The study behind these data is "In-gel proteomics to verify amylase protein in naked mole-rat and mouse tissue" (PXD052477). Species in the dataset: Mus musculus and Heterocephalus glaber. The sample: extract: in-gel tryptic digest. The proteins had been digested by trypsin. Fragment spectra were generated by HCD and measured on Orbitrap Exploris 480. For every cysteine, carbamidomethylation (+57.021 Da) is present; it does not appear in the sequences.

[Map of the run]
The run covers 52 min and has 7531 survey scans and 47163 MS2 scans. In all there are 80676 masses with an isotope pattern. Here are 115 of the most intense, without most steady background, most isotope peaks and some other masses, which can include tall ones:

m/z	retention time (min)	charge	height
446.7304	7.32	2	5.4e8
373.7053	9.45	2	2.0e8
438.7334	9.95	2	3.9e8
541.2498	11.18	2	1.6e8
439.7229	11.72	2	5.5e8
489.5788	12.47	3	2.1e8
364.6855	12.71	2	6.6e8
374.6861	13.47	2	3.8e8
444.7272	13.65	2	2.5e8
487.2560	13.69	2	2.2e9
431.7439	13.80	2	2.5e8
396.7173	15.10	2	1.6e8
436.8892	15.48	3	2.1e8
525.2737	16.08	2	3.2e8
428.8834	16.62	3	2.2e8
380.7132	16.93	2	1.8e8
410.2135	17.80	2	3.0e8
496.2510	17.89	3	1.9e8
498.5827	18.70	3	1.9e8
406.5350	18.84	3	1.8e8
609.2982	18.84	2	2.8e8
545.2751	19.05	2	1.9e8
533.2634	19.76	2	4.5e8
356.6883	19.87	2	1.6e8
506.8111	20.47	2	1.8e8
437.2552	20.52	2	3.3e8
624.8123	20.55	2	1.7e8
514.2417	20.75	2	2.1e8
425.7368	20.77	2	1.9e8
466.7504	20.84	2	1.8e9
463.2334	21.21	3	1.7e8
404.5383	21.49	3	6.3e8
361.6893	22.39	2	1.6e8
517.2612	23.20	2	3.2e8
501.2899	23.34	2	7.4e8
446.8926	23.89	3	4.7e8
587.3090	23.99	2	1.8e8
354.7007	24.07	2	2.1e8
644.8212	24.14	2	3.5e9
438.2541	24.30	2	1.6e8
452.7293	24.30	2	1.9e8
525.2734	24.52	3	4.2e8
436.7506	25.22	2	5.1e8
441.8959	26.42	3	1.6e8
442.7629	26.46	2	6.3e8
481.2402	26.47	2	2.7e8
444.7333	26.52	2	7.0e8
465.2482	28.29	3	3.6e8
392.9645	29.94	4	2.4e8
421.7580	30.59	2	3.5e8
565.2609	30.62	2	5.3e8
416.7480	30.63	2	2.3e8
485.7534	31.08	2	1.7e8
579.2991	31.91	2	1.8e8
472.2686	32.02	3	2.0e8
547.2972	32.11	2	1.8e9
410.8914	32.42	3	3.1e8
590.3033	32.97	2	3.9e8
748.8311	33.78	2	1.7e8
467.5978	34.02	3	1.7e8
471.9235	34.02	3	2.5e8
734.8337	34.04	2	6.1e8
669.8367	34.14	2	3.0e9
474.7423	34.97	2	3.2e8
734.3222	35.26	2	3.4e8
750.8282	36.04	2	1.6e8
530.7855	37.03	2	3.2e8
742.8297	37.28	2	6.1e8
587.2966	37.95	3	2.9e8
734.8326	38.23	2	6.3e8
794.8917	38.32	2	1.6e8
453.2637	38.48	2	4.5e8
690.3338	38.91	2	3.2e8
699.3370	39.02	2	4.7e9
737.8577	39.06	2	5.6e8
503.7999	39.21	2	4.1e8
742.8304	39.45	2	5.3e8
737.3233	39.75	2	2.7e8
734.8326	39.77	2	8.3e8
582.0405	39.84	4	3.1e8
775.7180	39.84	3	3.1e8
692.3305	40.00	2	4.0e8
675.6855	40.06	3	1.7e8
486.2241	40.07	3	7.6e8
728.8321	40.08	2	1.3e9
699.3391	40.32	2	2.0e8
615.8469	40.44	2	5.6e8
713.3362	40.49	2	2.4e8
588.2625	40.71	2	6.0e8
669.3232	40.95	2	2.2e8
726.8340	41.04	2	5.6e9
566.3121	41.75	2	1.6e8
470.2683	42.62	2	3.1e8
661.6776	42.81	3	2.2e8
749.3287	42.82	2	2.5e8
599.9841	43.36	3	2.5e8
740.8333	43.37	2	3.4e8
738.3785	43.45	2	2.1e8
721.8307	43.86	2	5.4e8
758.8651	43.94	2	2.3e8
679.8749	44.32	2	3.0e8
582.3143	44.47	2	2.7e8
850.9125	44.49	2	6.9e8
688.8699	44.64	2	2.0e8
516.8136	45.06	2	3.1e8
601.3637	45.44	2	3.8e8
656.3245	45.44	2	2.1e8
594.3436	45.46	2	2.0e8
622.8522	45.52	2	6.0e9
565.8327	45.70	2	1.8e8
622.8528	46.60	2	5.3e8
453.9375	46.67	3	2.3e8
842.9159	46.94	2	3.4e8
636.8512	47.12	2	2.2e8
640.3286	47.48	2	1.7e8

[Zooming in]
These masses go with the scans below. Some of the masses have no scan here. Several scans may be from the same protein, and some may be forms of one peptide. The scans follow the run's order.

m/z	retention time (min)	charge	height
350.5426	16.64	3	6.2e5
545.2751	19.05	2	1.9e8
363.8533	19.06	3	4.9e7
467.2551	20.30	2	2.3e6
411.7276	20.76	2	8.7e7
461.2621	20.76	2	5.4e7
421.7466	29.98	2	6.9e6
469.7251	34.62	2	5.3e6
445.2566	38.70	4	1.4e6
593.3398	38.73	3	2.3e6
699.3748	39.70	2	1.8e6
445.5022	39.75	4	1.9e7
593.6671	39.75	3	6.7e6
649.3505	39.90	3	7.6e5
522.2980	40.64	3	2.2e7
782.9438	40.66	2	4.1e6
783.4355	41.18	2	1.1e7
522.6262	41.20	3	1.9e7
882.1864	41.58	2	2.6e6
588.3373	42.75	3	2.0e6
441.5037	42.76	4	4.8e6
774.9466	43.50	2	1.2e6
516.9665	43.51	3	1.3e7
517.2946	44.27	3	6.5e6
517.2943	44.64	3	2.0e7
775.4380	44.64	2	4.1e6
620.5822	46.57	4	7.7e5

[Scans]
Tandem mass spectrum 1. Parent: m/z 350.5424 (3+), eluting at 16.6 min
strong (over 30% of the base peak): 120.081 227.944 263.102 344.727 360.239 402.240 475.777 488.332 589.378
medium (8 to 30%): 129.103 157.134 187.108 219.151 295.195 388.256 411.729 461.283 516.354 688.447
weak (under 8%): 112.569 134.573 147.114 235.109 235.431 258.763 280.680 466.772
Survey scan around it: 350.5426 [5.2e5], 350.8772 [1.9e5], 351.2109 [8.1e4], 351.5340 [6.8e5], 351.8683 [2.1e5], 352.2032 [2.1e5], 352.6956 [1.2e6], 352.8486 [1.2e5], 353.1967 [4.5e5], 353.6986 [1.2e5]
Putative peptide: VFDVTKGRK (prob. 99%)
Peak labels: 475.777 -> y8²⁺ | 589.378 -> y5 | 120.081 -> imm F | 402.240 -> y7²⁺ | 263.102 -> FD internal | 360.239 -> y3 | 488.332 -> y4 | 344.727 -> y6²⁺ | 688.447 -> y6 | 129.103 -> y1-H2O | 295.195 -> y5²⁺ | 219.151 -> a2 | 235.109 -> FD-CO internal | 466.772 -> y8-H2O²⁺ | 147.114 -> y1

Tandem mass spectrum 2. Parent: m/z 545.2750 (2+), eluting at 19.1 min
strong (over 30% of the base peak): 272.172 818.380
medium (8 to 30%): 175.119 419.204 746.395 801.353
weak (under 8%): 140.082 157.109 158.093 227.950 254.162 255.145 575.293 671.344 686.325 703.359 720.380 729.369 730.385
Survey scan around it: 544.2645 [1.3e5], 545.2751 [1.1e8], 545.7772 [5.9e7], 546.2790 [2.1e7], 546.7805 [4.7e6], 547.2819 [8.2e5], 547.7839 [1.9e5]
Putative peptide: RFDGVQDPR (prob. 99%)
Peak labels: 272.172 -> y2 | 818.380 -> b7 | 419.204 -> b3 | 801.353 -> b7-NH3 | 175.119 -> y1 | 255.145 -> y2-NH3 | 703.359 -> b6 | 254.162 -> y2-H2O | 686.325 -> b6-NH3 | 671.344 -> y6 | 575.293 -> b5 | 157.109 -> y1-H2O | 158.093 -> y1-NH3

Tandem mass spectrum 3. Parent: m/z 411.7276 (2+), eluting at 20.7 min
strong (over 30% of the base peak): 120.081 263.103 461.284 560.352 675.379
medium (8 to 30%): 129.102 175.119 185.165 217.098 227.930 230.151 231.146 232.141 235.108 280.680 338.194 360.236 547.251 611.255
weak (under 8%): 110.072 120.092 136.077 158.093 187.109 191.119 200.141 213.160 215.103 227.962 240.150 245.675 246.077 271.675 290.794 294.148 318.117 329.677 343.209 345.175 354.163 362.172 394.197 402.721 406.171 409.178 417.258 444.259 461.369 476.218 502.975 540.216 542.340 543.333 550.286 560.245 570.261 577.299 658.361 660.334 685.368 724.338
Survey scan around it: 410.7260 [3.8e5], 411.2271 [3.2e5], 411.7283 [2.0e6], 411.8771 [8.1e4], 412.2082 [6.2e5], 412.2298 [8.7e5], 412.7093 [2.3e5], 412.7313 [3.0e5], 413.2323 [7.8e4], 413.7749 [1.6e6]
Putative peptide: FDVTKGR (prob. 99%)
Peak labels: 461.284 -> y4 | 120.081 -> imm F | 560.352 -> y5 | 675.379 -> y6 | 263.103 -> b2 | 235.108 -> a2 | 360.236 -> y3 | 338.194 -> y6²⁺ | 280.680 -> y5²⁺ | 175.119 -> y1 | 232.141 -> y2 | 231.146 -> y4²⁺ | 230.151 -> TK internal | 444.259 -> y4-NH3 | 187.109 -> DV-CO internal | 402.721 -> precursor-H2O²⁺ | 215.103 -> DV internal | 343.209 -> y3-NH3 | 362.172 -> b3 | 329.677 -> y6-NH3²⁺ | 542.340 -> y5-H2O | 158.093 -> y1-NH3 | 271.675 -> y5-H2O²⁺

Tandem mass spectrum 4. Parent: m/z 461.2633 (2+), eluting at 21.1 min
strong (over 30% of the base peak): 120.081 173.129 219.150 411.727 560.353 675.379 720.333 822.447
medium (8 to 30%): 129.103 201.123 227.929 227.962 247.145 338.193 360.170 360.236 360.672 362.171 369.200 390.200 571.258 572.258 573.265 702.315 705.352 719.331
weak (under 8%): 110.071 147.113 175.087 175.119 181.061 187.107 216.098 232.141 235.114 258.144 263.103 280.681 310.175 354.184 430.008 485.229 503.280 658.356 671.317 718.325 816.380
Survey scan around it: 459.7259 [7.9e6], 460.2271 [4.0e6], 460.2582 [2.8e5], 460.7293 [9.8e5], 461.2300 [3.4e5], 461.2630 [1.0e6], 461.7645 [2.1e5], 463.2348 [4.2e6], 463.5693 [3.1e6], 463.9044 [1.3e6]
Compared with scan 3, this peptide measures about 99.07 Da heavier. The two peak together, so the shorter may have broken off the longer in the ion source. The peaks in common include scan 3's y1, y2, y3, y5, y5²⁺, y6 and y6²⁺. Shifted by that mass: that scan's b2 to 362.171 (b3 here).
Putative peptide: VFDVTKGR (prob. 99%)
Peak labels: 675.379 -> y6 | 173.129 -> VT-CO internal | 120.081 -> imm F | 219.150 -> a2 | 411.727 -> y7²⁺ | 822.447 -> y7 | 560.353 -> y5 | 362.171 -> b3 | 338.193 -> y6²⁺ | 201.123 -> VT internal | 247.145 -> b2 | 360.236 -> y3 | 232.141 -> y2 | 175.119 -> y1 | 263.103 -> FD internal | 658.356 -> y6-NH3 | 280.681 -> y5²⁺

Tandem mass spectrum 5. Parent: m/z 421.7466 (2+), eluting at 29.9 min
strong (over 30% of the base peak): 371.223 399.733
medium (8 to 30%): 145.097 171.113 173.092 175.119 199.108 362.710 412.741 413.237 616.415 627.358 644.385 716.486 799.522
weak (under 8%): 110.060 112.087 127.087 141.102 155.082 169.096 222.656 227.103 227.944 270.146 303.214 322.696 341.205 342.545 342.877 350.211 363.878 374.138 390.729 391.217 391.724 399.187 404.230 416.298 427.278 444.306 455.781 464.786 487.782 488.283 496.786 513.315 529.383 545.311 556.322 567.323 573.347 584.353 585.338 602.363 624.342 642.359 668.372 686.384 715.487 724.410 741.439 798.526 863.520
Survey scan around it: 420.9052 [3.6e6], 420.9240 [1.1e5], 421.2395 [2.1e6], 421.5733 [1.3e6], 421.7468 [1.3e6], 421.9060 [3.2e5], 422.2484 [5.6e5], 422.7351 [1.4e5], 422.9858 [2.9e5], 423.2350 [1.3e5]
Putative peptide: TPAELRR (prob. 98%)
Peak labels: 371.223 -> y6²⁺ | 175.119 -> y1 | 362.710 -> y6-NH3²⁺ | 627.358 -> y5-NH3 | 199.108 -> b2 | 644.385 -> y5 | 413.237 -> precursor-NH3²⁺ | 171.113 -> a2 | 412.741 -> precursor-H2O²⁺ | 556.322 -> y4-NH3 | 668.372 -> b6 | 444.306 -> y3 | 427.278 -> y3-NH3 | 322.696 -> y5²⁺ | 573.347 -> y4 | 112.087 -> imm R-NH3 | 741.439 -> y6 | 724.410 -> y6-NH3 | 399.187 -> b4 | 567.323 -> PAELR internal | 270.146 -> b3 | 169.096 -> PA internal | 141.102 -> PA-CO internal

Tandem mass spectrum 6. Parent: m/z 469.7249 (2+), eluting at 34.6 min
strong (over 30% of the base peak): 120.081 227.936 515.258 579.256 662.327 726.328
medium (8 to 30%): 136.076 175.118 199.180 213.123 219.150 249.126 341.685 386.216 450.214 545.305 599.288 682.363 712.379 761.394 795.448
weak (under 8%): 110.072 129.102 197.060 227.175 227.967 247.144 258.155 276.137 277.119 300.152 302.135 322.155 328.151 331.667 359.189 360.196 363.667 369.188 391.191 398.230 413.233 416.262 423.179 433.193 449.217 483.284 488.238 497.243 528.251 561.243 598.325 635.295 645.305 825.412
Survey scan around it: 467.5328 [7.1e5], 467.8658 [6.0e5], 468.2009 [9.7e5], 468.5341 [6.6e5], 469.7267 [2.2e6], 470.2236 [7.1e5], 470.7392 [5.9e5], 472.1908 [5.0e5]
Putative peptide: [+42.0106]-AVFEQM[+15.9949]R (prob. 99%)
Peak labels: 662.327 -> y5-CH4SO | 120.081 -> imm F | 579.256 -> y4 | 726.328 -> y5 | 515.258 -> y4-CH4SO | 450.214 -> y3 | 386.216 -> y3-CH4SO | 213.123 -> b2 | 175.118 -> y1 | 761.394 -> y6-CH4SO | 599.288 -> b5-H2O | 561.243 -> y4-H2O | 363.667 -> y5²⁺ | 258.155 -> y2-CH4SO | 331.667 -> y5-CH4SO²⁺ | 360.196 -> b3 | 322.155 -> y2 | 433.193 -> y3-NH3
Probable second peptide in the scan: M[+15.9949]KM[+15.9949]PYTEAVIHEIQR, charge 4, m/z 470.23; its peaks: 276.137 -> b2 | 416.262 -> y3 | 545.305 -> y4 | 682.363 -> y5 | 795.448 -> y6

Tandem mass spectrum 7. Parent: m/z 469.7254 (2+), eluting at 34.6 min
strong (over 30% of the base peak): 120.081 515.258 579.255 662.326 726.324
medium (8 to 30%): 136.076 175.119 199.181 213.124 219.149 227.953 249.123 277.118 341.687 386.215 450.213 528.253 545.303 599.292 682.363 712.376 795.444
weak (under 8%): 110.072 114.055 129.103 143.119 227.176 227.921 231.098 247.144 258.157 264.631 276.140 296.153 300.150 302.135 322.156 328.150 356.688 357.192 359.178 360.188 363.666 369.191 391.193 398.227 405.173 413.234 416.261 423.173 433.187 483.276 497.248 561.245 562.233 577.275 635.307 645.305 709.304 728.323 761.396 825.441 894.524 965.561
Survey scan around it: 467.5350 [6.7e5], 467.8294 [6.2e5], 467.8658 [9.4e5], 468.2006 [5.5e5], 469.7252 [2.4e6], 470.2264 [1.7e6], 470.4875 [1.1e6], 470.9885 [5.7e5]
The same precursor as scan 6 and at about the same time. Shared peaks include that scan's b2, b3, y1, y2, y3, y4, y5 and y5²⁺.
Putative peptide: [+42.0106]-AVFEQM[+15.9949]R (prob. 99%)
Peak labels: 662.326 -> y5-CH4SO | 120.081 -> imm F | 515.258 -> y4-CH4SO | 579.255 -> y4 | 726.324 -> y5 | 450.213 -> y3 | 386.215 -> y3-CH4SO | 213.124 -> b2 | 175.119 -> y1 | 761.396 -> y6-CH4SO | 363.666 -> y5²⁺ | 322.156 -> y2 | 561.245 -> y4-H2O | 433.187 -> y3-NH3 | 562.233 -> y4-NH3 | 114.055 -> b1 | 258.157 -> y2-CH4SO | 709.304 -> y5-NH3 | 360.188 -> b3
Probable second peptide in the scan: M[+15.9949]KM[+15.9949]PYTEAVIHEIQR, charge 4, m/z 470.23; its peaks: 276.140 -> b2 | 416.261 -> y3 | 423.173 -> b3 | 545.303 -> y4 | 682.363 -> y5 | 795.444 -> y6

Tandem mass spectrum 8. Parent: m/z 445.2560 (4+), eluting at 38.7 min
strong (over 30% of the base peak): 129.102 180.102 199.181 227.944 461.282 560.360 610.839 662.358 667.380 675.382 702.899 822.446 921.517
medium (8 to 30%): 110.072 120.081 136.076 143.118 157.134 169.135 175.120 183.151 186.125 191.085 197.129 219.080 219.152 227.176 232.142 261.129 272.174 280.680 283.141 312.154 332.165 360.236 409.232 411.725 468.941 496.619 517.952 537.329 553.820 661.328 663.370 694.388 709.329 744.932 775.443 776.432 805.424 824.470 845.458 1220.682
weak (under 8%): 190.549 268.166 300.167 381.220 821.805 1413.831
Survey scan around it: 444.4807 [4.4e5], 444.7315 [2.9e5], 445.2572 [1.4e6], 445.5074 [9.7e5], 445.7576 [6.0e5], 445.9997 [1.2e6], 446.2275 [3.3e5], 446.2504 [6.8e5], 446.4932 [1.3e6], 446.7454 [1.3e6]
Against scan 4, the neutral mass is about 856.48 Da heavier. Shared peaks include that scan's y1, y2, y3, y5, y5²⁺, y6, y7 and y7²⁺.
Putative peptide: ILM[+15.9949]AINGKVFDVTKGR (prob. 99%)
Peak labels: 822.446 -> y7 | 610.839 -> y11²⁺ | 921.517 -> y8 | 199.181 -> a2 | 675.382 -> y6 | 461.282 -> y4 | 702.899 -> y13²⁺ | 667.380 -> y12²⁺ | 560.360 -> y5 | 120.081 -> imm F | 219.080 -> M[+15.9949]A internal | 360.236 -> y3 | 553.820 -> y10²⁺ | 191.085 -> M[+15.9949]A-CO internal | 776.432 -> y14²⁺ | 332.165 -> LM[+15.9949]A internal | 227.176 -> b2 | 411.725 -> y7²⁺ | 175.120 -> y1 | 232.142 -> y2 | 280.680 -> y5²⁺ | 517.952 -> y14³⁺ | 1220.682 -> y11 | 468.941 -> y13³⁺ | 261.129 -> LM[+15.9949] internal | 694.388 -> y13-NH3²⁺ | 805.424 -> y7-NH3 | 186.125 -> GK internal | 300.167 -> NGK internal

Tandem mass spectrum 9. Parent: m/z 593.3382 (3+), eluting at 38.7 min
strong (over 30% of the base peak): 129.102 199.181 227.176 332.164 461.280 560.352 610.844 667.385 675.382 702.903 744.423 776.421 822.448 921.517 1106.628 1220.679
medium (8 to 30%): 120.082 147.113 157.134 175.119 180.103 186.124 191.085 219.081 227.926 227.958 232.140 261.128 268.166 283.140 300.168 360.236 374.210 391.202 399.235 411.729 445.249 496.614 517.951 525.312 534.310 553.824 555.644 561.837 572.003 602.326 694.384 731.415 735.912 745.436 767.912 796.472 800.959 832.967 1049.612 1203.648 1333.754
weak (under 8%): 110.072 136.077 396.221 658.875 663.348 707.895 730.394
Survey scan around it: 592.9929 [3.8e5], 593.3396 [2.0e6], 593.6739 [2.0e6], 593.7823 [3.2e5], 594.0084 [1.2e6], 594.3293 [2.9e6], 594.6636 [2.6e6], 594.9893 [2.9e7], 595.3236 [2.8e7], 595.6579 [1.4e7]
Same neutral mass as scan 8, at another charge and at about the same time. The peaks in common include scan 8's y8, y10²⁺, y11, y11²⁺, y12²⁺, y13²⁺, y14²⁺ and y14³⁺.
Putative peptide: ILM[+15.9949]AINGKVFDVTKGR (prob. 99%)
Peak labels: 822.448 -> y7 | 776.421 -> y14²⁺ | 199.181 -> a2 | 702.903 -> y13²⁺ | 921.517 -> y8 | 744.423 -> y14-CH4SO²⁺ | 610.844 -> y11²⁺ | 560.352 -> y5 | 667.385 -> y12²⁺ | 675.382 -> y6 | 1220.679 -> y11 | 461.280 -> y4 | 227.176 -> b2 | 332.164 -> LM[+15.9949]A internal | 1106.628 -> y10 | 832.967 -> y15²⁺ | 553.824 -> y10²⁺ | 219.081 -> M[+15.9949]A internal | 120.082 -> imm F | 800.959 -> y15-CH4SO²⁺ | 374.210 -> b3 | 445.249 -> b4 | 555.644 -> y15³⁺ | 191.085 -> M[+15.9949]A-CO internal | 411.729 -> y7²⁺ | 261.128 -> LM[+15.9949] internal | 186.124 -> GK internal | 232.140 -> y2 | 360.236 -> y3 | 399.235 -> NGKV internal | 300.168 -> NGK internal | 572.003 -> precursor-CH4SO³⁺ | 767.912 -> y14-NH3²⁺ | 175.119 -> y1 | 694.384 -> y13-NH3²⁺ | 1049.612 -> y9 | 602.326 -> y11-NH3²⁺ | 1203.648 -> y11-NH3 | 1333.754 -> y12 | 517.951 -> y14³⁺ | 525.312 -> y9²⁺ | 658.875 -> y12-NH3²⁺

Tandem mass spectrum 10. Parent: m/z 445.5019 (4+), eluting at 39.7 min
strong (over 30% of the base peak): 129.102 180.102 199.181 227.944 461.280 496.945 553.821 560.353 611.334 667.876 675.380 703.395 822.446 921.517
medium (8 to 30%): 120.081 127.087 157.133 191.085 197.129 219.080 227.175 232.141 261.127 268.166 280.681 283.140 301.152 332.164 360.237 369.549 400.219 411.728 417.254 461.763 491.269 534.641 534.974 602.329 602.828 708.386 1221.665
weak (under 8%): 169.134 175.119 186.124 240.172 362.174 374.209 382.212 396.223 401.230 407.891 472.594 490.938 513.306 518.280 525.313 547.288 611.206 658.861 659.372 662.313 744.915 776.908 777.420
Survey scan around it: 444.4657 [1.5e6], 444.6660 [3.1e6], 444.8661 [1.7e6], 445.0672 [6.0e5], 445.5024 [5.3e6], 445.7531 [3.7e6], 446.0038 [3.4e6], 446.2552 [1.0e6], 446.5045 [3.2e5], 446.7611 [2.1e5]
Relative to scan 8, this peptide measures about 0.98 Da heavier. The peaks in common include scan 8's y4, y5, y5²⁺, y6, y7, y7²⁺, y8 and y10²⁺. Shifted by that mass, divided by the ion's charge: that scan's y11 to 1221.665, y11²⁺ to 611.334, y12²⁺ to 667.876, y13²⁺ to 703.395, y14²⁺ to 776.908.
Putative peptide: ILM[+15.9949]AIN[+0.9840]GKVFDVTKGR (prob. 99%)
Peak labels: 611.334 -> y11²⁺ | 822.446 -> y7 | 461.280 -> y4 | 199.181 -> a2 | 675.380 -> y6 | 921.517 -> y8 | 703.395 -> y13²⁺ | 553.821 -> y10²⁺ | 560.353 -> y5 | 667.876 -> y12²⁺ | 191.085 -> M[+15.9949]A-CO internal | 332.164 -> LM[+15.9949]A internal | 360.237 -> y3 | 411.728 -> y7²⁺ | 219.080 -> M[+15.9949]A internal | 261.127 -> LM[+15.9949] internal | 400.219 -> N[+0.9840]GKV internal | 301.152 -> N[+0.9840]GK internal | 232.141 -> y2 | 280.681 -> y5²⁺ | 227.175 -> b2 | 1221.665 -> y11 | 602.828 -> y11-H2O²⁺ iso1 | 369.549 -> y10³⁺ | 120.081 -> imm F | 602.329 -> y11-H2O²⁺ | 186.124 -> GK internal | 744.915 -> y14-CH4SO²⁺ | 776.908 -> y14²⁺ | 518.280 -> y14³⁺ | 374.209 -> b3 | 525.313 -> y9²⁺ | 175.119 -> y1 | 362.174 -> VFD internal | 407.891 -> y11³⁺

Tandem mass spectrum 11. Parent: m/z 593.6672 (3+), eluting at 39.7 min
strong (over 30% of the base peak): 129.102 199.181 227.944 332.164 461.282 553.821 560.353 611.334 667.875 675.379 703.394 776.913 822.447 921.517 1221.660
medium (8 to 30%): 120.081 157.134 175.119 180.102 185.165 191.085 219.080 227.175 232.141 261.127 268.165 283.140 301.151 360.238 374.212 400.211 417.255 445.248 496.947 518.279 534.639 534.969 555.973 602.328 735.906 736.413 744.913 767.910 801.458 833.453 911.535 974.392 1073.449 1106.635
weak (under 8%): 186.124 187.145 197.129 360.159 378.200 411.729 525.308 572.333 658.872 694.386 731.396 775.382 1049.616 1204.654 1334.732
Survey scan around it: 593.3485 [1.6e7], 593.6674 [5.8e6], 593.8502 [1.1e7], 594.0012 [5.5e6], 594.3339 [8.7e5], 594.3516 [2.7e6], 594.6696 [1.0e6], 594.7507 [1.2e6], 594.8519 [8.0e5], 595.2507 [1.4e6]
Same neutral mass as scan 10, at another charge and at about the same time. Shared peaks include scan 10's y9²⁺, y10²⁺, y11, y11²⁺, y12²⁺, y13²⁺, y14²⁺ and y14³⁺.
Putative peptide: ILM[+15.9949]AIN[+0.9840]GKVFDVTKGR (prob. 99%)
Peak labels: 611.334 -> y11²⁺ | 822.447 -> y7 | 199.181 -> a2 | 703.394 -> y13²⁺ | 776.913 -> y14²⁺ | 921.517 -> y8 | 1221.660 -> y11 | 553.821 -> y10²⁺ | 332.164 -> LM[+15.9949]A internal | 667.875 -> y12²⁺ | 675.379 -> y6 | 560.353 -> y5 | 461.282 -> y4 | 744.913 -> y14-CH4SO²⁺ | 227.175 -> b2 | 219.080 -> M[+15.9949]A internal | 1106.635 -> y10 | 191.085 -> M[+15.9949]A-CO internal | 374.212 -> b3 | 602.328 -> y11-H2O²⁺ | 445.248 -> b4 | 261.127 -> LM[+15.9949] internal | 833.453 -> y15²⁺ | 120.081 -> imm F | 232.141 -> y2 | 301.151 -> N[+0.9840]GK internal | 175.119 -> y1 | 417.255 -> a4 | 555.973 -> y15³⁺ | 518.279 -> y14³⁺ | 801.458 -> y15-CH4SO²⁺ | 767.910 -> y14-H2O²⁺ | 360.238 -> y3 | 186.124 -> GK internal | 694.386 -> y13-H2O²⁺ | 572.333 -> precursor-CH4SO³⁺ | 525.308 -> y9²⁺ | 658.872 -> y12-H2O²⁺ | 1049.616 -> y9 | 1334.732 -> y12 | 411.729 -> y7²⁺

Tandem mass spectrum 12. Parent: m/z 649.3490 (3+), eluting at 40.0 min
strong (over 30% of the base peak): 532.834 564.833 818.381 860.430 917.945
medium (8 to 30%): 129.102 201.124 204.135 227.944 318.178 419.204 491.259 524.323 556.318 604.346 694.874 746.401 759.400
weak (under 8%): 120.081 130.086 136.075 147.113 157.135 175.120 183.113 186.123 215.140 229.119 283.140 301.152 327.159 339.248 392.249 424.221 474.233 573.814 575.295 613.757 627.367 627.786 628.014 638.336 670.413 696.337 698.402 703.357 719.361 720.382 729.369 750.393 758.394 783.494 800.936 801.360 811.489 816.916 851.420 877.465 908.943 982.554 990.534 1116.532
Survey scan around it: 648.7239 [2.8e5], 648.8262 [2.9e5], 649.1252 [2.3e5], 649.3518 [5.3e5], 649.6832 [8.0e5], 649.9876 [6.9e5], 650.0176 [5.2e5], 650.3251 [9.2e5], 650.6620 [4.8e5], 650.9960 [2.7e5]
Relative to scan 2, the neutral mass is about 856.49 Da heavier. Recurring here: that scan's b3, b5, b6 and b7.
Putative peptide: RFDGVQDPRILM[+15.9949]AINGK (prob. 99%)
Peak labels: 818.381 -> b7 | 564.833 -> y10²⁺ | 532.834 -> y10-CH4SO²⁺ | 129.102 -> y1-H2O | 419.204 -> b3 | 204.135 -> y2 | 318.178 -> y3 | 556.318 -> y10-NH3²⁺ | 801.360 -> b7-NH3 | 628.014 -> precursor-CH4SO³⁺ | 120.081 -> imm F | 698.402 -> PRILM[+15.9949]A internal | 147.113 -> y1 | 130.086 -> y1-NH3 | 703.357 -> b6 | 758.394 -> b13²⁺ | 301.152 -> y3-NH3 | 627.367 -> PRILM[+15.9949] internal | 575.295 -> b5 | 186.123 -> y2-H2O

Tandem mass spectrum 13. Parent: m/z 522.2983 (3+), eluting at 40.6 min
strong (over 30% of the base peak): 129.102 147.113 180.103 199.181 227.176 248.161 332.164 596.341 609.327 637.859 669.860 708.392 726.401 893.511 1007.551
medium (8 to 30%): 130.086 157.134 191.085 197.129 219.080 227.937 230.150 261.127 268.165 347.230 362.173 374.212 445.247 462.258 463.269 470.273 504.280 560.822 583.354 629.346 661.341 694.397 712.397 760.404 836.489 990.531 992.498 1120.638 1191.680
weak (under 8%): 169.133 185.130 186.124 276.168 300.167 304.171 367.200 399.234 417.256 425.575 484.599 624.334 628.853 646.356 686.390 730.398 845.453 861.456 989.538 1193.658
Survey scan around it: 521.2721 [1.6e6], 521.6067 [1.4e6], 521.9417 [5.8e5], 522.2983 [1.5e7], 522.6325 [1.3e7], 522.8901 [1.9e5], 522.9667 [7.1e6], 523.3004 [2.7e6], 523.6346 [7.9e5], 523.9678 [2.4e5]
Relative to scan 9, this peptide measures about 213.12 Da lighter. The peaks in common include that scan's b2, b3 and b4. Moved by the same mass: that scan's y3 to 147.113 (y1 here), y4 to 248.161 (y2 here), y5 to 347.230 (y3 here), y6 to 462.258 (y4 here), y7 to 609.327 (y5 here).
Putative peptide: ILM[+15.9949]AINGKVFDVTK (prob. 99%)
Peak labels: 199.181 -> a2 | 1007.551 -> y9 | 669.860 -> y12²⁺ | 332.164 -> LM[+15.9949]A internal | 637.859 -> y12-CH4SO²⁺ | 248.161 -> y2 | 708.392 -> y6 | 596.341 -> y11²⁺ | 609.327 -> y5 | 893.511 -> y8 | 129.102 -> y1-H2O | 726.401 -> y13²⁺ | 147.113 -> y1 | 227.176 -> b2 | 694.397 -> y13-CH4SO²⁺ | 1191.680 -> y11 | 219.080 -> M[+15.9949]A internal | 347.230 -> y3 | 191.085 -> M[+15.9949]A-CO internal | 504.280 -> y9²⁺ | 1120.638 -> y10 | 261.127 -> LM[+15.9949] internal | 661.341 -> y12-NH3²⁺ | 462.258 -> y4 | 470.273 -> b9-NH3²⁺ | 130.086 -> y1-NH3 | 560.822 -> y10²⁺ | 990.531 -> y9-NH3 | 157.134 -> AI-CO internal | 445.247 -> b4 | 362.173 -> VFD internal | 836.489 -> y7 | 374.212 -> b3 | 230.150 -> y2-H2O | 417.256 -> a4 | 185.130 -> AI internal | 186.124 -> GK internal | 989.538 -> y9-H2O | 300.167 -> NGK internal | 484.599 -> y13³⁺ | 399.234 -> NGKV internal

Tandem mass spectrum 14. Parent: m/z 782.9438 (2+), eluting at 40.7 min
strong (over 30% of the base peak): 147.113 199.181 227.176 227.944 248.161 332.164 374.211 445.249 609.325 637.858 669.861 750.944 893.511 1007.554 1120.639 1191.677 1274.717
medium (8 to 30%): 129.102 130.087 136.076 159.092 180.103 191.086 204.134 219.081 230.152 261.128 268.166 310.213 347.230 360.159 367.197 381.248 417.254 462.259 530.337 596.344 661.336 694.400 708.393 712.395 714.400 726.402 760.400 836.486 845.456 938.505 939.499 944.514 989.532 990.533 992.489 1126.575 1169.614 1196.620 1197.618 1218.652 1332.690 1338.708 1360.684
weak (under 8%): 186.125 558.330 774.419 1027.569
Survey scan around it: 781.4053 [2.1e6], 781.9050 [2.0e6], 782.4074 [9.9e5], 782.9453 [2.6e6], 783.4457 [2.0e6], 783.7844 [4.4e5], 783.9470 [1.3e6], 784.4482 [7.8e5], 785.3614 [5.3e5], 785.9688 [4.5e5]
Same neutral mass as scan 13, in a different charge state and at about the same time. Shared peaks include that scan's y7, y8, y9, y10, y11, y11²⁺, y12²⁺ and y13²⁺.
Putative peptide: ILM[+15.9949]AINGKVFDVTK (prob. 99%)
Peak labels: 1007.554 -> y9 | 750.944 -> precursor-CH4SO²⁺ | 1191.677 -> y11 | 374.211 -> b3 | 199.181 -> a2 | 445.249 -> b4 | 1120.639 -> y10 | 248.161 -> y2 | 669.861 -> y12²⁺ | 637.858 -> y12-CH4SO²⁺ | 893.511 -> y8 | 332.164 -> LM[+15.9949]A internal | 147.113 -> y1 | 609.325 -> y5 | 1274.717 -> y12-CH4SO | 227.176 -> b2 | 726.402 -> y13²⁺ | 694.400 -> y13-CH4SO²⁺ | 129.102 -> y1-H2O | 708.393 -> y6 | 347.230 -> y3 | 219.081 -> M[+15.9949]A internal | 990.533 -> y9-NH3 | 462.259 -> y4 | 1338.708 -> y12 | 596.344 -> y11²⁺ | 191.086 -> M[+15.9949]A-CO internal | 130.087 -> y1-NH3 | 417.254 -> a4 | 836.486 -> y7 | 261.128 -> LM[+15.9949] internal | 1218.652 -> b11 | 381.248 -> b4-CH4SO | 310.213 -> b3-CH4SO | 230.152 -> y2-H2O | 530.337 -> a5 | 186.125 -> GK internal | 558.330 -> b5

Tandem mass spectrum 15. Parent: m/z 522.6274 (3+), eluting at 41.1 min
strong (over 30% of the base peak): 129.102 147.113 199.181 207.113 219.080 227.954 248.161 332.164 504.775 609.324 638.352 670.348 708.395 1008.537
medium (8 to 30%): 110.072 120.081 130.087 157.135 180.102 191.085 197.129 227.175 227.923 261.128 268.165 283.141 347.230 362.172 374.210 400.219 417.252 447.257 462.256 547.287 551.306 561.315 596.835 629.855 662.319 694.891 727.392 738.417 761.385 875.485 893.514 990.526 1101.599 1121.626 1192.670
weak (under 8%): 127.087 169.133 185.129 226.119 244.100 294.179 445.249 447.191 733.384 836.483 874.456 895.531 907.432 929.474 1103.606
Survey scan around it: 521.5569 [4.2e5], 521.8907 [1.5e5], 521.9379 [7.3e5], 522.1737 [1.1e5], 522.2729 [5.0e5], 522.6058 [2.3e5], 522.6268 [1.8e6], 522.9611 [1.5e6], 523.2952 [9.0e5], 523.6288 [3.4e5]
Compared with scan 13, this peptide measures about 0.99 Da heavier. Shared peaks include that scan's y1, y2, y3, y4, y5, y6, y7 and y8. Moved by the same mass, divided by the ion's charge: that scan's y9 to 1008.537, y9²⁺ to 504.775, y10 to 1121.626, y10²⁺ to 561.315, y11 to 1192.670.
Putative peptide: ILM[+15.9949]AIN[+0.9840]GKVFDVTK (prob. 99%)
Peak labels: 1008.537 -> y9 | 199.181 -> a2 | 332.164 -> LM[+15.9949]A internal | 129.102 -> y1-H2O | 609.324 -> y5 | 708.395 -> y6 | 670.348 -> y12²⁺ | 219.080 -> M[+15.9949]A internal | 248.161 -> y2 | 147.113 -> y1 | 504.775 -> y9²⁺ | 638.352 -> y12-CH4SO²⁺ | 893.514 -> y8 | 261.128 -> LM[+15.9949] internal | 561.315 -> y10²⁺ | 191.085 -> M[+15.9949]A-CO internal | 120.081 -> imm F | 447.257 -> y8²⁺ | 1121.626 -> y10 | 227.175 -> b2 | 347.230 -> y3 | 157.135 -> AI-CO internal | 1192.670 -> y11 | 596.835 -> y11²⁺ | 462.256 -> y4 | 417.252 -> a4 | 130.087 -> y1-NH3 | 374.210 -> b3 | 362.172 -> VFD internal | 990.526 -> y9-H2O | 400.219 -> N[+0.9840]GKV internal | 447.191 -> M[+15.9949]AIN[+0.9840] internal | 445.249 -> b4 | 836.483 -> y7 | 1103.606 -> y10-H2O | 185.129 -> AI internal

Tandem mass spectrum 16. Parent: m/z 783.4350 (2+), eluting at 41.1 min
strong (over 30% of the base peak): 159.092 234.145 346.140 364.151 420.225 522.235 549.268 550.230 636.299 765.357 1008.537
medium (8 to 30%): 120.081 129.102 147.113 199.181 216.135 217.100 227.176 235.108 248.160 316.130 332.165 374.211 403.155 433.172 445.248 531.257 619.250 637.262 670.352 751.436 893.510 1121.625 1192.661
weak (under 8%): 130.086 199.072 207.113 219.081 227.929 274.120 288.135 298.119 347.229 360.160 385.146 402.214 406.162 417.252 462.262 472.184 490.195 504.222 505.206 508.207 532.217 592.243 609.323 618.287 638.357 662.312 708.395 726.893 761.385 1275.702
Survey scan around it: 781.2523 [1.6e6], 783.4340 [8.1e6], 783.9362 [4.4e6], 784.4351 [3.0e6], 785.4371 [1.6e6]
Same neutral mass as scan 15, in a different charge state and at about the same time. Shared peaks include that scan's y3, y5, y6, y8, y9, y10, y11 and y12²⁺.
Putative peptide: ILM[+15.9949]AIN[+0.9840]GKVFDVTK (prob. 99%)
Peak labels: 1008.537 -> y9 | 374.211 -> b3 | 445.248 -> b4 | 147.113 -> y1 | 332.165 -> LM[+15.9949]A internal | 1192.661 -> y11 | 1121.625 -> y10 | 893.510 -> y8 | 129.102 -> y1-H2O | 199.181 -> a2 | 670.352 -> y12²⁺ | 227.176 -> b2 | 248.160 -> y2 | 120.081 -> imm F | 751.436 -> precursor-CH4SO²⁺ | 726.893 -> y13²⁺ | 609.323 -> y5 | 347.229 -> y3 | 1275.702 -> y12-CH4SO | 417.252 -> a4 | 708.395 -> y6 | 130.086 -> y1-NH3

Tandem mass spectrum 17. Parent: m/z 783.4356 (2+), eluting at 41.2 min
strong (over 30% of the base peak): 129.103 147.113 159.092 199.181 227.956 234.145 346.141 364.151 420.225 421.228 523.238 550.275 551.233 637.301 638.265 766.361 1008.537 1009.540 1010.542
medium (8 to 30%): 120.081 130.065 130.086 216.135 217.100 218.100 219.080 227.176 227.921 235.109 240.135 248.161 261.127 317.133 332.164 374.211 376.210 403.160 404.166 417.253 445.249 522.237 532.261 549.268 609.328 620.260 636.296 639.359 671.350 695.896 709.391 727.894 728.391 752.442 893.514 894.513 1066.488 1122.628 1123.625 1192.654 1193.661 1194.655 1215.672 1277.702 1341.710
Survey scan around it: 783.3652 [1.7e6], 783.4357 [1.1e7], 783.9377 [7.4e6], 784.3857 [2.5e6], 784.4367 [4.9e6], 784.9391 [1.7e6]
The same precursor as scan 16 and at about the same time. Recurring here: scan 16's b3, b4, y1, y2, y5, y8, y9 and y11.
Putative peptide: ILM[+15.9949]AIN[+0.9840]GKVFDVTK (prob. 95%)
Peak labels: 421.228 -> b8-NH3²⁺ | 129.103 -> y1-H2O | 1008.537 -> y9 | 199.181 -> a2 | 147.113 -> y1 | 374.211 -> b3 | 227.176 -> b2 | 445.249 -> b4 | 248.161 -> y2 | 332.164 -> LM[+15.9949]A internal | 120.081 -> imm F | 130.086 -> y1-NH3 | 609.328 -> y5 | 1192.654 -> y11 | 893.514 -> y8 | 417.253 -> a4

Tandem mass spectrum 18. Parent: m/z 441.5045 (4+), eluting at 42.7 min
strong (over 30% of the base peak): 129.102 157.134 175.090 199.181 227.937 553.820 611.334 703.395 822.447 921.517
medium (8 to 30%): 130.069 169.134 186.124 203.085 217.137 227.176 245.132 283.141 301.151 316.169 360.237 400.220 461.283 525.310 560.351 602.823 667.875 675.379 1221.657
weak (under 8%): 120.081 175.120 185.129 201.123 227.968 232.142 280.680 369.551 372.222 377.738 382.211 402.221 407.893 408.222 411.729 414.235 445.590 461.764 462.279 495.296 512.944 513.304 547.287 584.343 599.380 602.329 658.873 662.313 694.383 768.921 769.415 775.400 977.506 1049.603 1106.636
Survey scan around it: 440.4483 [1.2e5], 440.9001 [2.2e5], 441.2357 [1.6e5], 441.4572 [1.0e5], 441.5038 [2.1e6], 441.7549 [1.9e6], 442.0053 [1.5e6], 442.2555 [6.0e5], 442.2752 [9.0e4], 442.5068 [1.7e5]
Relative to scan 10, this peptide measures about 15.99 Da lighter. Shared peaks include that scan's y9²⁺, y10²⁺, y10³⁺, y11, y11²⁺, y11³⁺, y12²⁺ and y13²⁺. Moved by the same mass, divided by the ion's charge: that scan's y14²⁺ to 768.921, y14³⁺ to 512.944.
Putative peptide: ILMAIN[+0.9840]GKVFDVTKGR (prob. 99%)
Peak labels: 611.334 -> y11²⁺ | 822.447 -> y7 | 199.181 -> a2 | 921.517 -> y8 | 553.820 -> y10²⁺ | 175.090 -> MA-CO internal | 703.395 -> y13²⁺ | 157.134 -> AI-CO internal | 675.379 -> y6 | 461.283 -> y4 | 203.085 -> MA internal | 667.875 -> y12²⁺ | 560.351 -> y5 | 400.220 -> N[+0.9840]GKV internal | 217.137 -> LM-CO internal | 227.176 -> b2 | 1221.657 -> y11 | 245.132 -> LM internal | 602.823 -> y11-NH3²⁺ | 301.151 -> N[+0.9840]GK internal | 360.237 -> y3 | 316.169 -> LMA internal | 525.310 -> y9²⁺ | 186.124 -> GK internal | 658.873 -> y12-H2O²⁺ | 414.235 -> IN[+0.9840]GK internal | 232.142 -> y2 | 602.329 -> b11²⁺ | 694.383 -> y13-H2O²⁺ | 185.129 -> AI internal | 120.081 -> imm F | 175.120 -> y1 | 1106.636 -> y10 | 411.729 -> y7²⁺ | 462.279 -> b9-H2O²⁺ | 768.921 -> y14²⁺ | 280.680 -> y5²⁺ | 445.590 -> y12³⁺ | 201.123 -> VT internal | 512.944 -> y14³⁺ | 407.893 -> y11³⁺ | 1049.603 -> y9 | 369.551 -> y10³⁺

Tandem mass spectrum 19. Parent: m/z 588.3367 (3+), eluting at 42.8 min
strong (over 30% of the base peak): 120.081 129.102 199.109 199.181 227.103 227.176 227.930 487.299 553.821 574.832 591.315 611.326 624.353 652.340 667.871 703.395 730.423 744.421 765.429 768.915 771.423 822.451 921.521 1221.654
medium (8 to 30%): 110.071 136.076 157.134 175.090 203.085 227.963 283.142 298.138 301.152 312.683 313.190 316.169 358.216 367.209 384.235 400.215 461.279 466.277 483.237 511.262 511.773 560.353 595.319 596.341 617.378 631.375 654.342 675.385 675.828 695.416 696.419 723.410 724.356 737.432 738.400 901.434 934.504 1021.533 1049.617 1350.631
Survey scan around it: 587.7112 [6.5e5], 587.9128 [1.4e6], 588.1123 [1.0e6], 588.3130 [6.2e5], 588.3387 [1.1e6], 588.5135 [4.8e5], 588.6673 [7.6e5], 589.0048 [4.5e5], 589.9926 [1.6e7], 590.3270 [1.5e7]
The same neutral mass as scan 18, at another charge and at about the same time. The peaks in common include that scan's y8, y9, y10²⁺, y11, y11²⁺, y12²⁺, y13²⁺ and y14²⁺.
Putative peptide: ILMAIN[+0.9840]GKVFDVTKGR (prob. 99%)
Peak labels: 611.326 -> y11²⁺ | 768.915 -> y14²⁺ | 199.181 -> a2 | 822.451 -> y7 | 703.395 -> y13²⁺ | 1221.654 -> y11 | 921.521 -> y8 | 227.176 -> b2 | 667.871 -> y12²⁺ | 120.081 -> imm F | 553.821 -> y10²⁺ | 316.169 -> LMA internal | 560.353 -> y5 | 461.279 -> y4 | 675.385 -> y6 | 301.152 -> N[+0.9840]GK internal | 1049.617 -> y9 | 358.216 -> b3

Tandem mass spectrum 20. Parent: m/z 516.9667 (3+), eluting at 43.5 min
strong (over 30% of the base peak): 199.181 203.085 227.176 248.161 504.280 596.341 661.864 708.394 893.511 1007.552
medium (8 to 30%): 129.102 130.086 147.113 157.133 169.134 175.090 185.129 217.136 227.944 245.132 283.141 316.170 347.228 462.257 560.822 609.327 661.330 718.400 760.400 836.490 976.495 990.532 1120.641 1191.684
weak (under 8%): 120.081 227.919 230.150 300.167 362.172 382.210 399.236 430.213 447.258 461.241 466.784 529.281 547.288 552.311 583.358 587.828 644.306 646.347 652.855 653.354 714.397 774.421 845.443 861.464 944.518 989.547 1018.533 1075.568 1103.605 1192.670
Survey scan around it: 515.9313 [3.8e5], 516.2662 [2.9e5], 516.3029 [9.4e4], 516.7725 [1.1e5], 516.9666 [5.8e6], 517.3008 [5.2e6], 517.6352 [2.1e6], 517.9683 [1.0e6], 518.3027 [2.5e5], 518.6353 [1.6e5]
Against scan 14, this peptide measures about 15.99 Da lighter. The peaks in common include scan 14's y5, y6, y7, y8, y9, y10, y11 and y11²⁺. Moved by the same mass, divided by the ion's charge: that scan's y12²⁺ to 661.864, y13²⁺ to 718.400.
Putative peptide: ILMAINGKVFDVTK (prob. 99%)
Peak labels: 199.181 -> a2 | 1007.552 -> y9 | 596.341 -> y11²⁺ | 203.085 -> MA internal | 661.864 -> y12²⁺ | 504.280 -> y9²⁺ | 227.176 -> b2 | 708.394 -> y6 | 893.511 -> y8 | 248.161 -> y2 | 609.327 -> y5 | 316.170 -> LMA internal | 560.822 -> y10²⁺ | 347.228 -> y3 | 245.132 -> LM internal | 175.090 -> MA-CO internal | 1191.684 -> y11 | 147.113 -> y1 | 1120.641 -> y10 | 129.102 -> y1-H2O | 157.133 -> AI-CO internal | 217.136 -> LM-CO internal | 718.400 -> y13²⁺ | 990.532 -> y9-NH3 | 130.086 -> y1-NH3 | 836.490 -> y7 | 462.257 -> y4 | 185.129 -> AI internal | 362.172 -> VFD internal | 653.354 -> y12-NH3²⁺ | 230.150 -> y2-H2O | 120.081 -> imm F | 399.236 -> NGKV internal | 300.167 -> NGK internal | 552.311 -> y10-NH3²⁺ | 447.258 -> y8²⁺ | 1103.605 -> y10-NH3 | 652.855 -> y12-H2O²⁺ | 587.828 -> y11-NH3²⁺ | 989.547 -> y9-H2O | 430.213 -> MAIN internal | 461.241 -> VFDV internal

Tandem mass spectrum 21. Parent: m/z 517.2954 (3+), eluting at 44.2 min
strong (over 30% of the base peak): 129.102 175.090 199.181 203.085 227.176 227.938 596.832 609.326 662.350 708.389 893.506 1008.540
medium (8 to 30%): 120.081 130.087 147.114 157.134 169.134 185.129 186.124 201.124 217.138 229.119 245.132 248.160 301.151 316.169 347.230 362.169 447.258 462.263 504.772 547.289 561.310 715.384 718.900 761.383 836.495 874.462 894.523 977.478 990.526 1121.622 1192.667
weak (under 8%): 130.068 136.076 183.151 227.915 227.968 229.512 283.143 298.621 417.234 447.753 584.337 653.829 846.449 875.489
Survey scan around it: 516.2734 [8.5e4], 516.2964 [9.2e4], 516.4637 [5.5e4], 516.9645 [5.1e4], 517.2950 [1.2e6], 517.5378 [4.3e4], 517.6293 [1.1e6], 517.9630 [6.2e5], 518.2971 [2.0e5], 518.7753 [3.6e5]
Compared with scan 20, the neutral mass is about 0.99 Da heavier. The peaks in common include scan 20's y2, y3, y4, y5, y6, y7, y8 and y8²⁺. Moved by the same mass, divided by the ion's charge: scan 20's y9 to 1008.540, y9²⁺ to 504.772, y10 to 1121.622, y10²⁺ to 561.310, y11 to 1192.667.
Putative peptide: ILMAIN[+0.9840]GKVFDVTK (prob. 99%)
Peak labels: 199.181 -> a2 | 1008.540 -> y9 | 662.350 -> y12²⁺ | 596.832 -> y11²⁺ | 708.389 -> y6 | 203.085 -> MA internal | 175.090 -> MA-CO internal | 893.506 -> y8 | 609.326 -> y5 | 227.176 -> b2 | 129.102 -> y1-H2O | 147.114 -> y1 | 248.160 -> y2 | 561.310 -> y10²⁺ | 217.138 -> LM-CO internal | 316.169 -> LMA internal | 1121.622 -> y10 | 245.132 -> LM internal | 504.772 -> y9²⁺ | 157.134 -> AI-CO internal | 347.230 -> y3 | 1192.667 -> y11 | 130.087 -> y1-NH3 | 301.151 -> N[+0.9840]GK internal | 718.900 -> y13²⁺ | 120.081 -> imm F | 201.124 -> VT internal | 462.263 -> y4 | 836.495 -> y7 | 185.129 -> AI internal | 229.119 -> IN[+0.9840] internal | 447.258 -> y8²⁺ | 990.526 -> y9-H2O | 186.124 -> GK internal | 362.169 -> VFD internal | 653.829 -> y12-NH3²⁺ | 875.489 -> y8-H2O

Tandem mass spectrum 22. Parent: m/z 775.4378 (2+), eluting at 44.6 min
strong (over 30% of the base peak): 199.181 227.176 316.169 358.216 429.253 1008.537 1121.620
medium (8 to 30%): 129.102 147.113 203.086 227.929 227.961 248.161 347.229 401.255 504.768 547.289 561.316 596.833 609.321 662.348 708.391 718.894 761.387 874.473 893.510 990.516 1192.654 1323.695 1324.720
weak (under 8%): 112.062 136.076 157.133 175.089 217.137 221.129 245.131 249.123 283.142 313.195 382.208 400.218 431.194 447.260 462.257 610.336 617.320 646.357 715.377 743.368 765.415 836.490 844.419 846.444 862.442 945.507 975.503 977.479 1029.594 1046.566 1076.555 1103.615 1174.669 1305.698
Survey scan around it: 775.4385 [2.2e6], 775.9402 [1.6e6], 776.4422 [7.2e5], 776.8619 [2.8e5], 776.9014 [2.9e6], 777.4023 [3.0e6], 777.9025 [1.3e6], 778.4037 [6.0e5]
The same neutral mass as scan 21, in a different charge state and at about the same time. Shared peaks include scan 21's y9, y9²⁺, y10, y10²⁺, y11, y11²⁺, y12²⁺ and y13²⁺.
Putative peptide: ILMAIN[+0.9840]GKVFDVTK (prob. 99%)
Peak labels: 1008.537 -> y9 | 227.176 -> b2 | 199.181 -> a2 | 1121.620 -> y10 | 358.216 -> b3 | 429.253 -> b4 | 316.169 -> LMA internal | 1192.654 -> y11 | 893.510 -> y8 | 662.348 -> y12²⁺ | 1323.695 -> y12 | 609.321 -> y5 | 248.161 -> y2 | 561.316 -> y10²⁺ | 504.768 -> y9²⁺ | 203.086 -> MA internal | 708.391 -> y6 | 347.229 -> y3 | 129.102 -> y1-H2O | 990.516 -> y9-H2O | 596.833 -> y11²⁺ | 147.113 -> y1 | 718.894 -> y13²⁺ | 245.131 -> LM internal | 1305.698 -> y12-H2O | 462.257 -> y4 | 836.490 -> y7 | 1103.615 -> y10-H2O | 175.089 -> MA-CO internal | 400.218 -> N[+0.9840]GKV internal | 431.194 -> MAIN[+0.9840] internal | 217.137 -> LM-CO internal | 447.260 -> y8²⁺

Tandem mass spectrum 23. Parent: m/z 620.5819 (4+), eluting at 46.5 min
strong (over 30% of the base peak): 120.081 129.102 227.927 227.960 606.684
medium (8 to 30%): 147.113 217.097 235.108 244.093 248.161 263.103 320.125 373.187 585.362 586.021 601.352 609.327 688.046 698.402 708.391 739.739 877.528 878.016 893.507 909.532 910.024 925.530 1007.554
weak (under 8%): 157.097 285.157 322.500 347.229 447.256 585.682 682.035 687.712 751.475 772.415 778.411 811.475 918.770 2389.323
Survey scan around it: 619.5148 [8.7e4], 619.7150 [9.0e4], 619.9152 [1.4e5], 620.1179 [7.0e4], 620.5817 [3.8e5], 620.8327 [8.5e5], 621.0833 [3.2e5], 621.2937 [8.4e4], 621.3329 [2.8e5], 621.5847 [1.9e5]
Against scan 13, the neutral mass is about 914.43 Da heavier. The peaks in common include scan 13's y1, y2, y3, y5, y6, y8 and y9.
Putative peptide: FDGVQDPRILM[+15.9949]AINGKVFDVTK (prob. 99%)
Peak labels: 120.081 -> imm F | 606.684 -> y16³⁺ | 129.102 -> y1-H2O | 263.103 -> b2 | 1007.554 -> y9 | 320.125 -> b3 | 235.108 -> a2 | 893.507 -> y8 | 609.327 -> y5 | 698.402 -> PRILM[+15.9949]A internal | 708.391 -> y6 | 147.113 -> y1 | 244.093 -> QD internal | 248.161 -> y2 | 739.739 -> y20³⁺ | 877.528 -> y16-CH4SO²⁺ | 688.046 -> y18³⁺ iso1 | 909.532 -> y16²⁺ | 285.157 -> GVQ internal | 687.712 -> y18³⁺ | 447.256 -> y8²⁺ | 347.229 -> y3 | 778.411 -> b21³⁺ | 157.097 -> GV internal

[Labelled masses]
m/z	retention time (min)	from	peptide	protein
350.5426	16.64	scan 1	VFDVTKGRK	Pgrmc1
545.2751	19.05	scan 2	RFDGVQDPR	Pgrmc1
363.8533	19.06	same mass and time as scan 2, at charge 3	RFDGVQDPR	Pgrmc1
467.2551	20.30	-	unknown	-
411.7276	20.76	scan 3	FDVTKGR	Pgrmc1
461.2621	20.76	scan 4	VFDVTKGR	Pgrmc1
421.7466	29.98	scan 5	TPAELRR	Pgrmc1
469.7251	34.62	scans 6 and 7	[+42.0106]-AVFEQM[+15.9949]R	EIF3K
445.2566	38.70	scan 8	ILM[+15.9949]AINGKVFDVTKGR	Pgrmc1
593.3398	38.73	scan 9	ILM[+15.9949]AINGKVFDVTKGR	Pgrmc1
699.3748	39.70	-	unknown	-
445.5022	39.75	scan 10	ILM[+15.9949]AIN[+0.9840]GKVFDVTKGR	Pgrmc1
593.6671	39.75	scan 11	ILM[+15.9949]AIN[+0.9840]GKVFDVTKGR	Pgrmc1
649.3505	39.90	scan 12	RFDGVQDPRILM[+15.9949]AINGK	Pgrmc1
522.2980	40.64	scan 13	ILM[+15.9949]AINGKVFDVTK	Pgrmc1
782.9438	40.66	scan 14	ILM[+15.9949]AINGKVFDVTK	Pgrmc1
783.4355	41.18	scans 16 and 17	ILM[+15.9949]AIN[+0.9840]GKVFDVTK	Pgrmc1
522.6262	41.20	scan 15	ILM[+15.9949]AIN[+0.9840]GKVFDVTK	Pgrmc1
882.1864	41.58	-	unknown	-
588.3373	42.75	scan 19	ILMAIN[+0.9840]GKVFDVTKGR	Pgrmc1
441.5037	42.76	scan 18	ILMAIN[+0.9840]GKVFDVTKGR	Pgrmc1
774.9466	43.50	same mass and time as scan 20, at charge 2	ILMAINGKVFDVTK	Pgrmc1
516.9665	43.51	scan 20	ILMAINGKVFDVTK	Pgrmc1
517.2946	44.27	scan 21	ILMAIN[+0.9840]GKVFDVTK	Pgrmc1
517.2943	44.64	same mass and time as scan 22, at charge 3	ILMAIN[+0.9840]GKVFDVTK	Pgrmc1
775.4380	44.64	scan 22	ILMAIN[+0.9840]GKVFDVTK	Pgrmc1
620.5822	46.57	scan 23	FDGVQDPRILM[+15.9949]AINGKVFDVTK	Pgrmc1

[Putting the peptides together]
- Scans 1, 2, 3, 4, 5, 8, 9, 10, 11, 12, 13, 14, 15, 16, 17, 18, 19, 20, 21, 22 and 23: 9 peptides of Membrane-associated progesterone receptor component 1 (Pgrmc1, O55022, Mus musculus). These scans cover residues 74-105 of its 195 residues.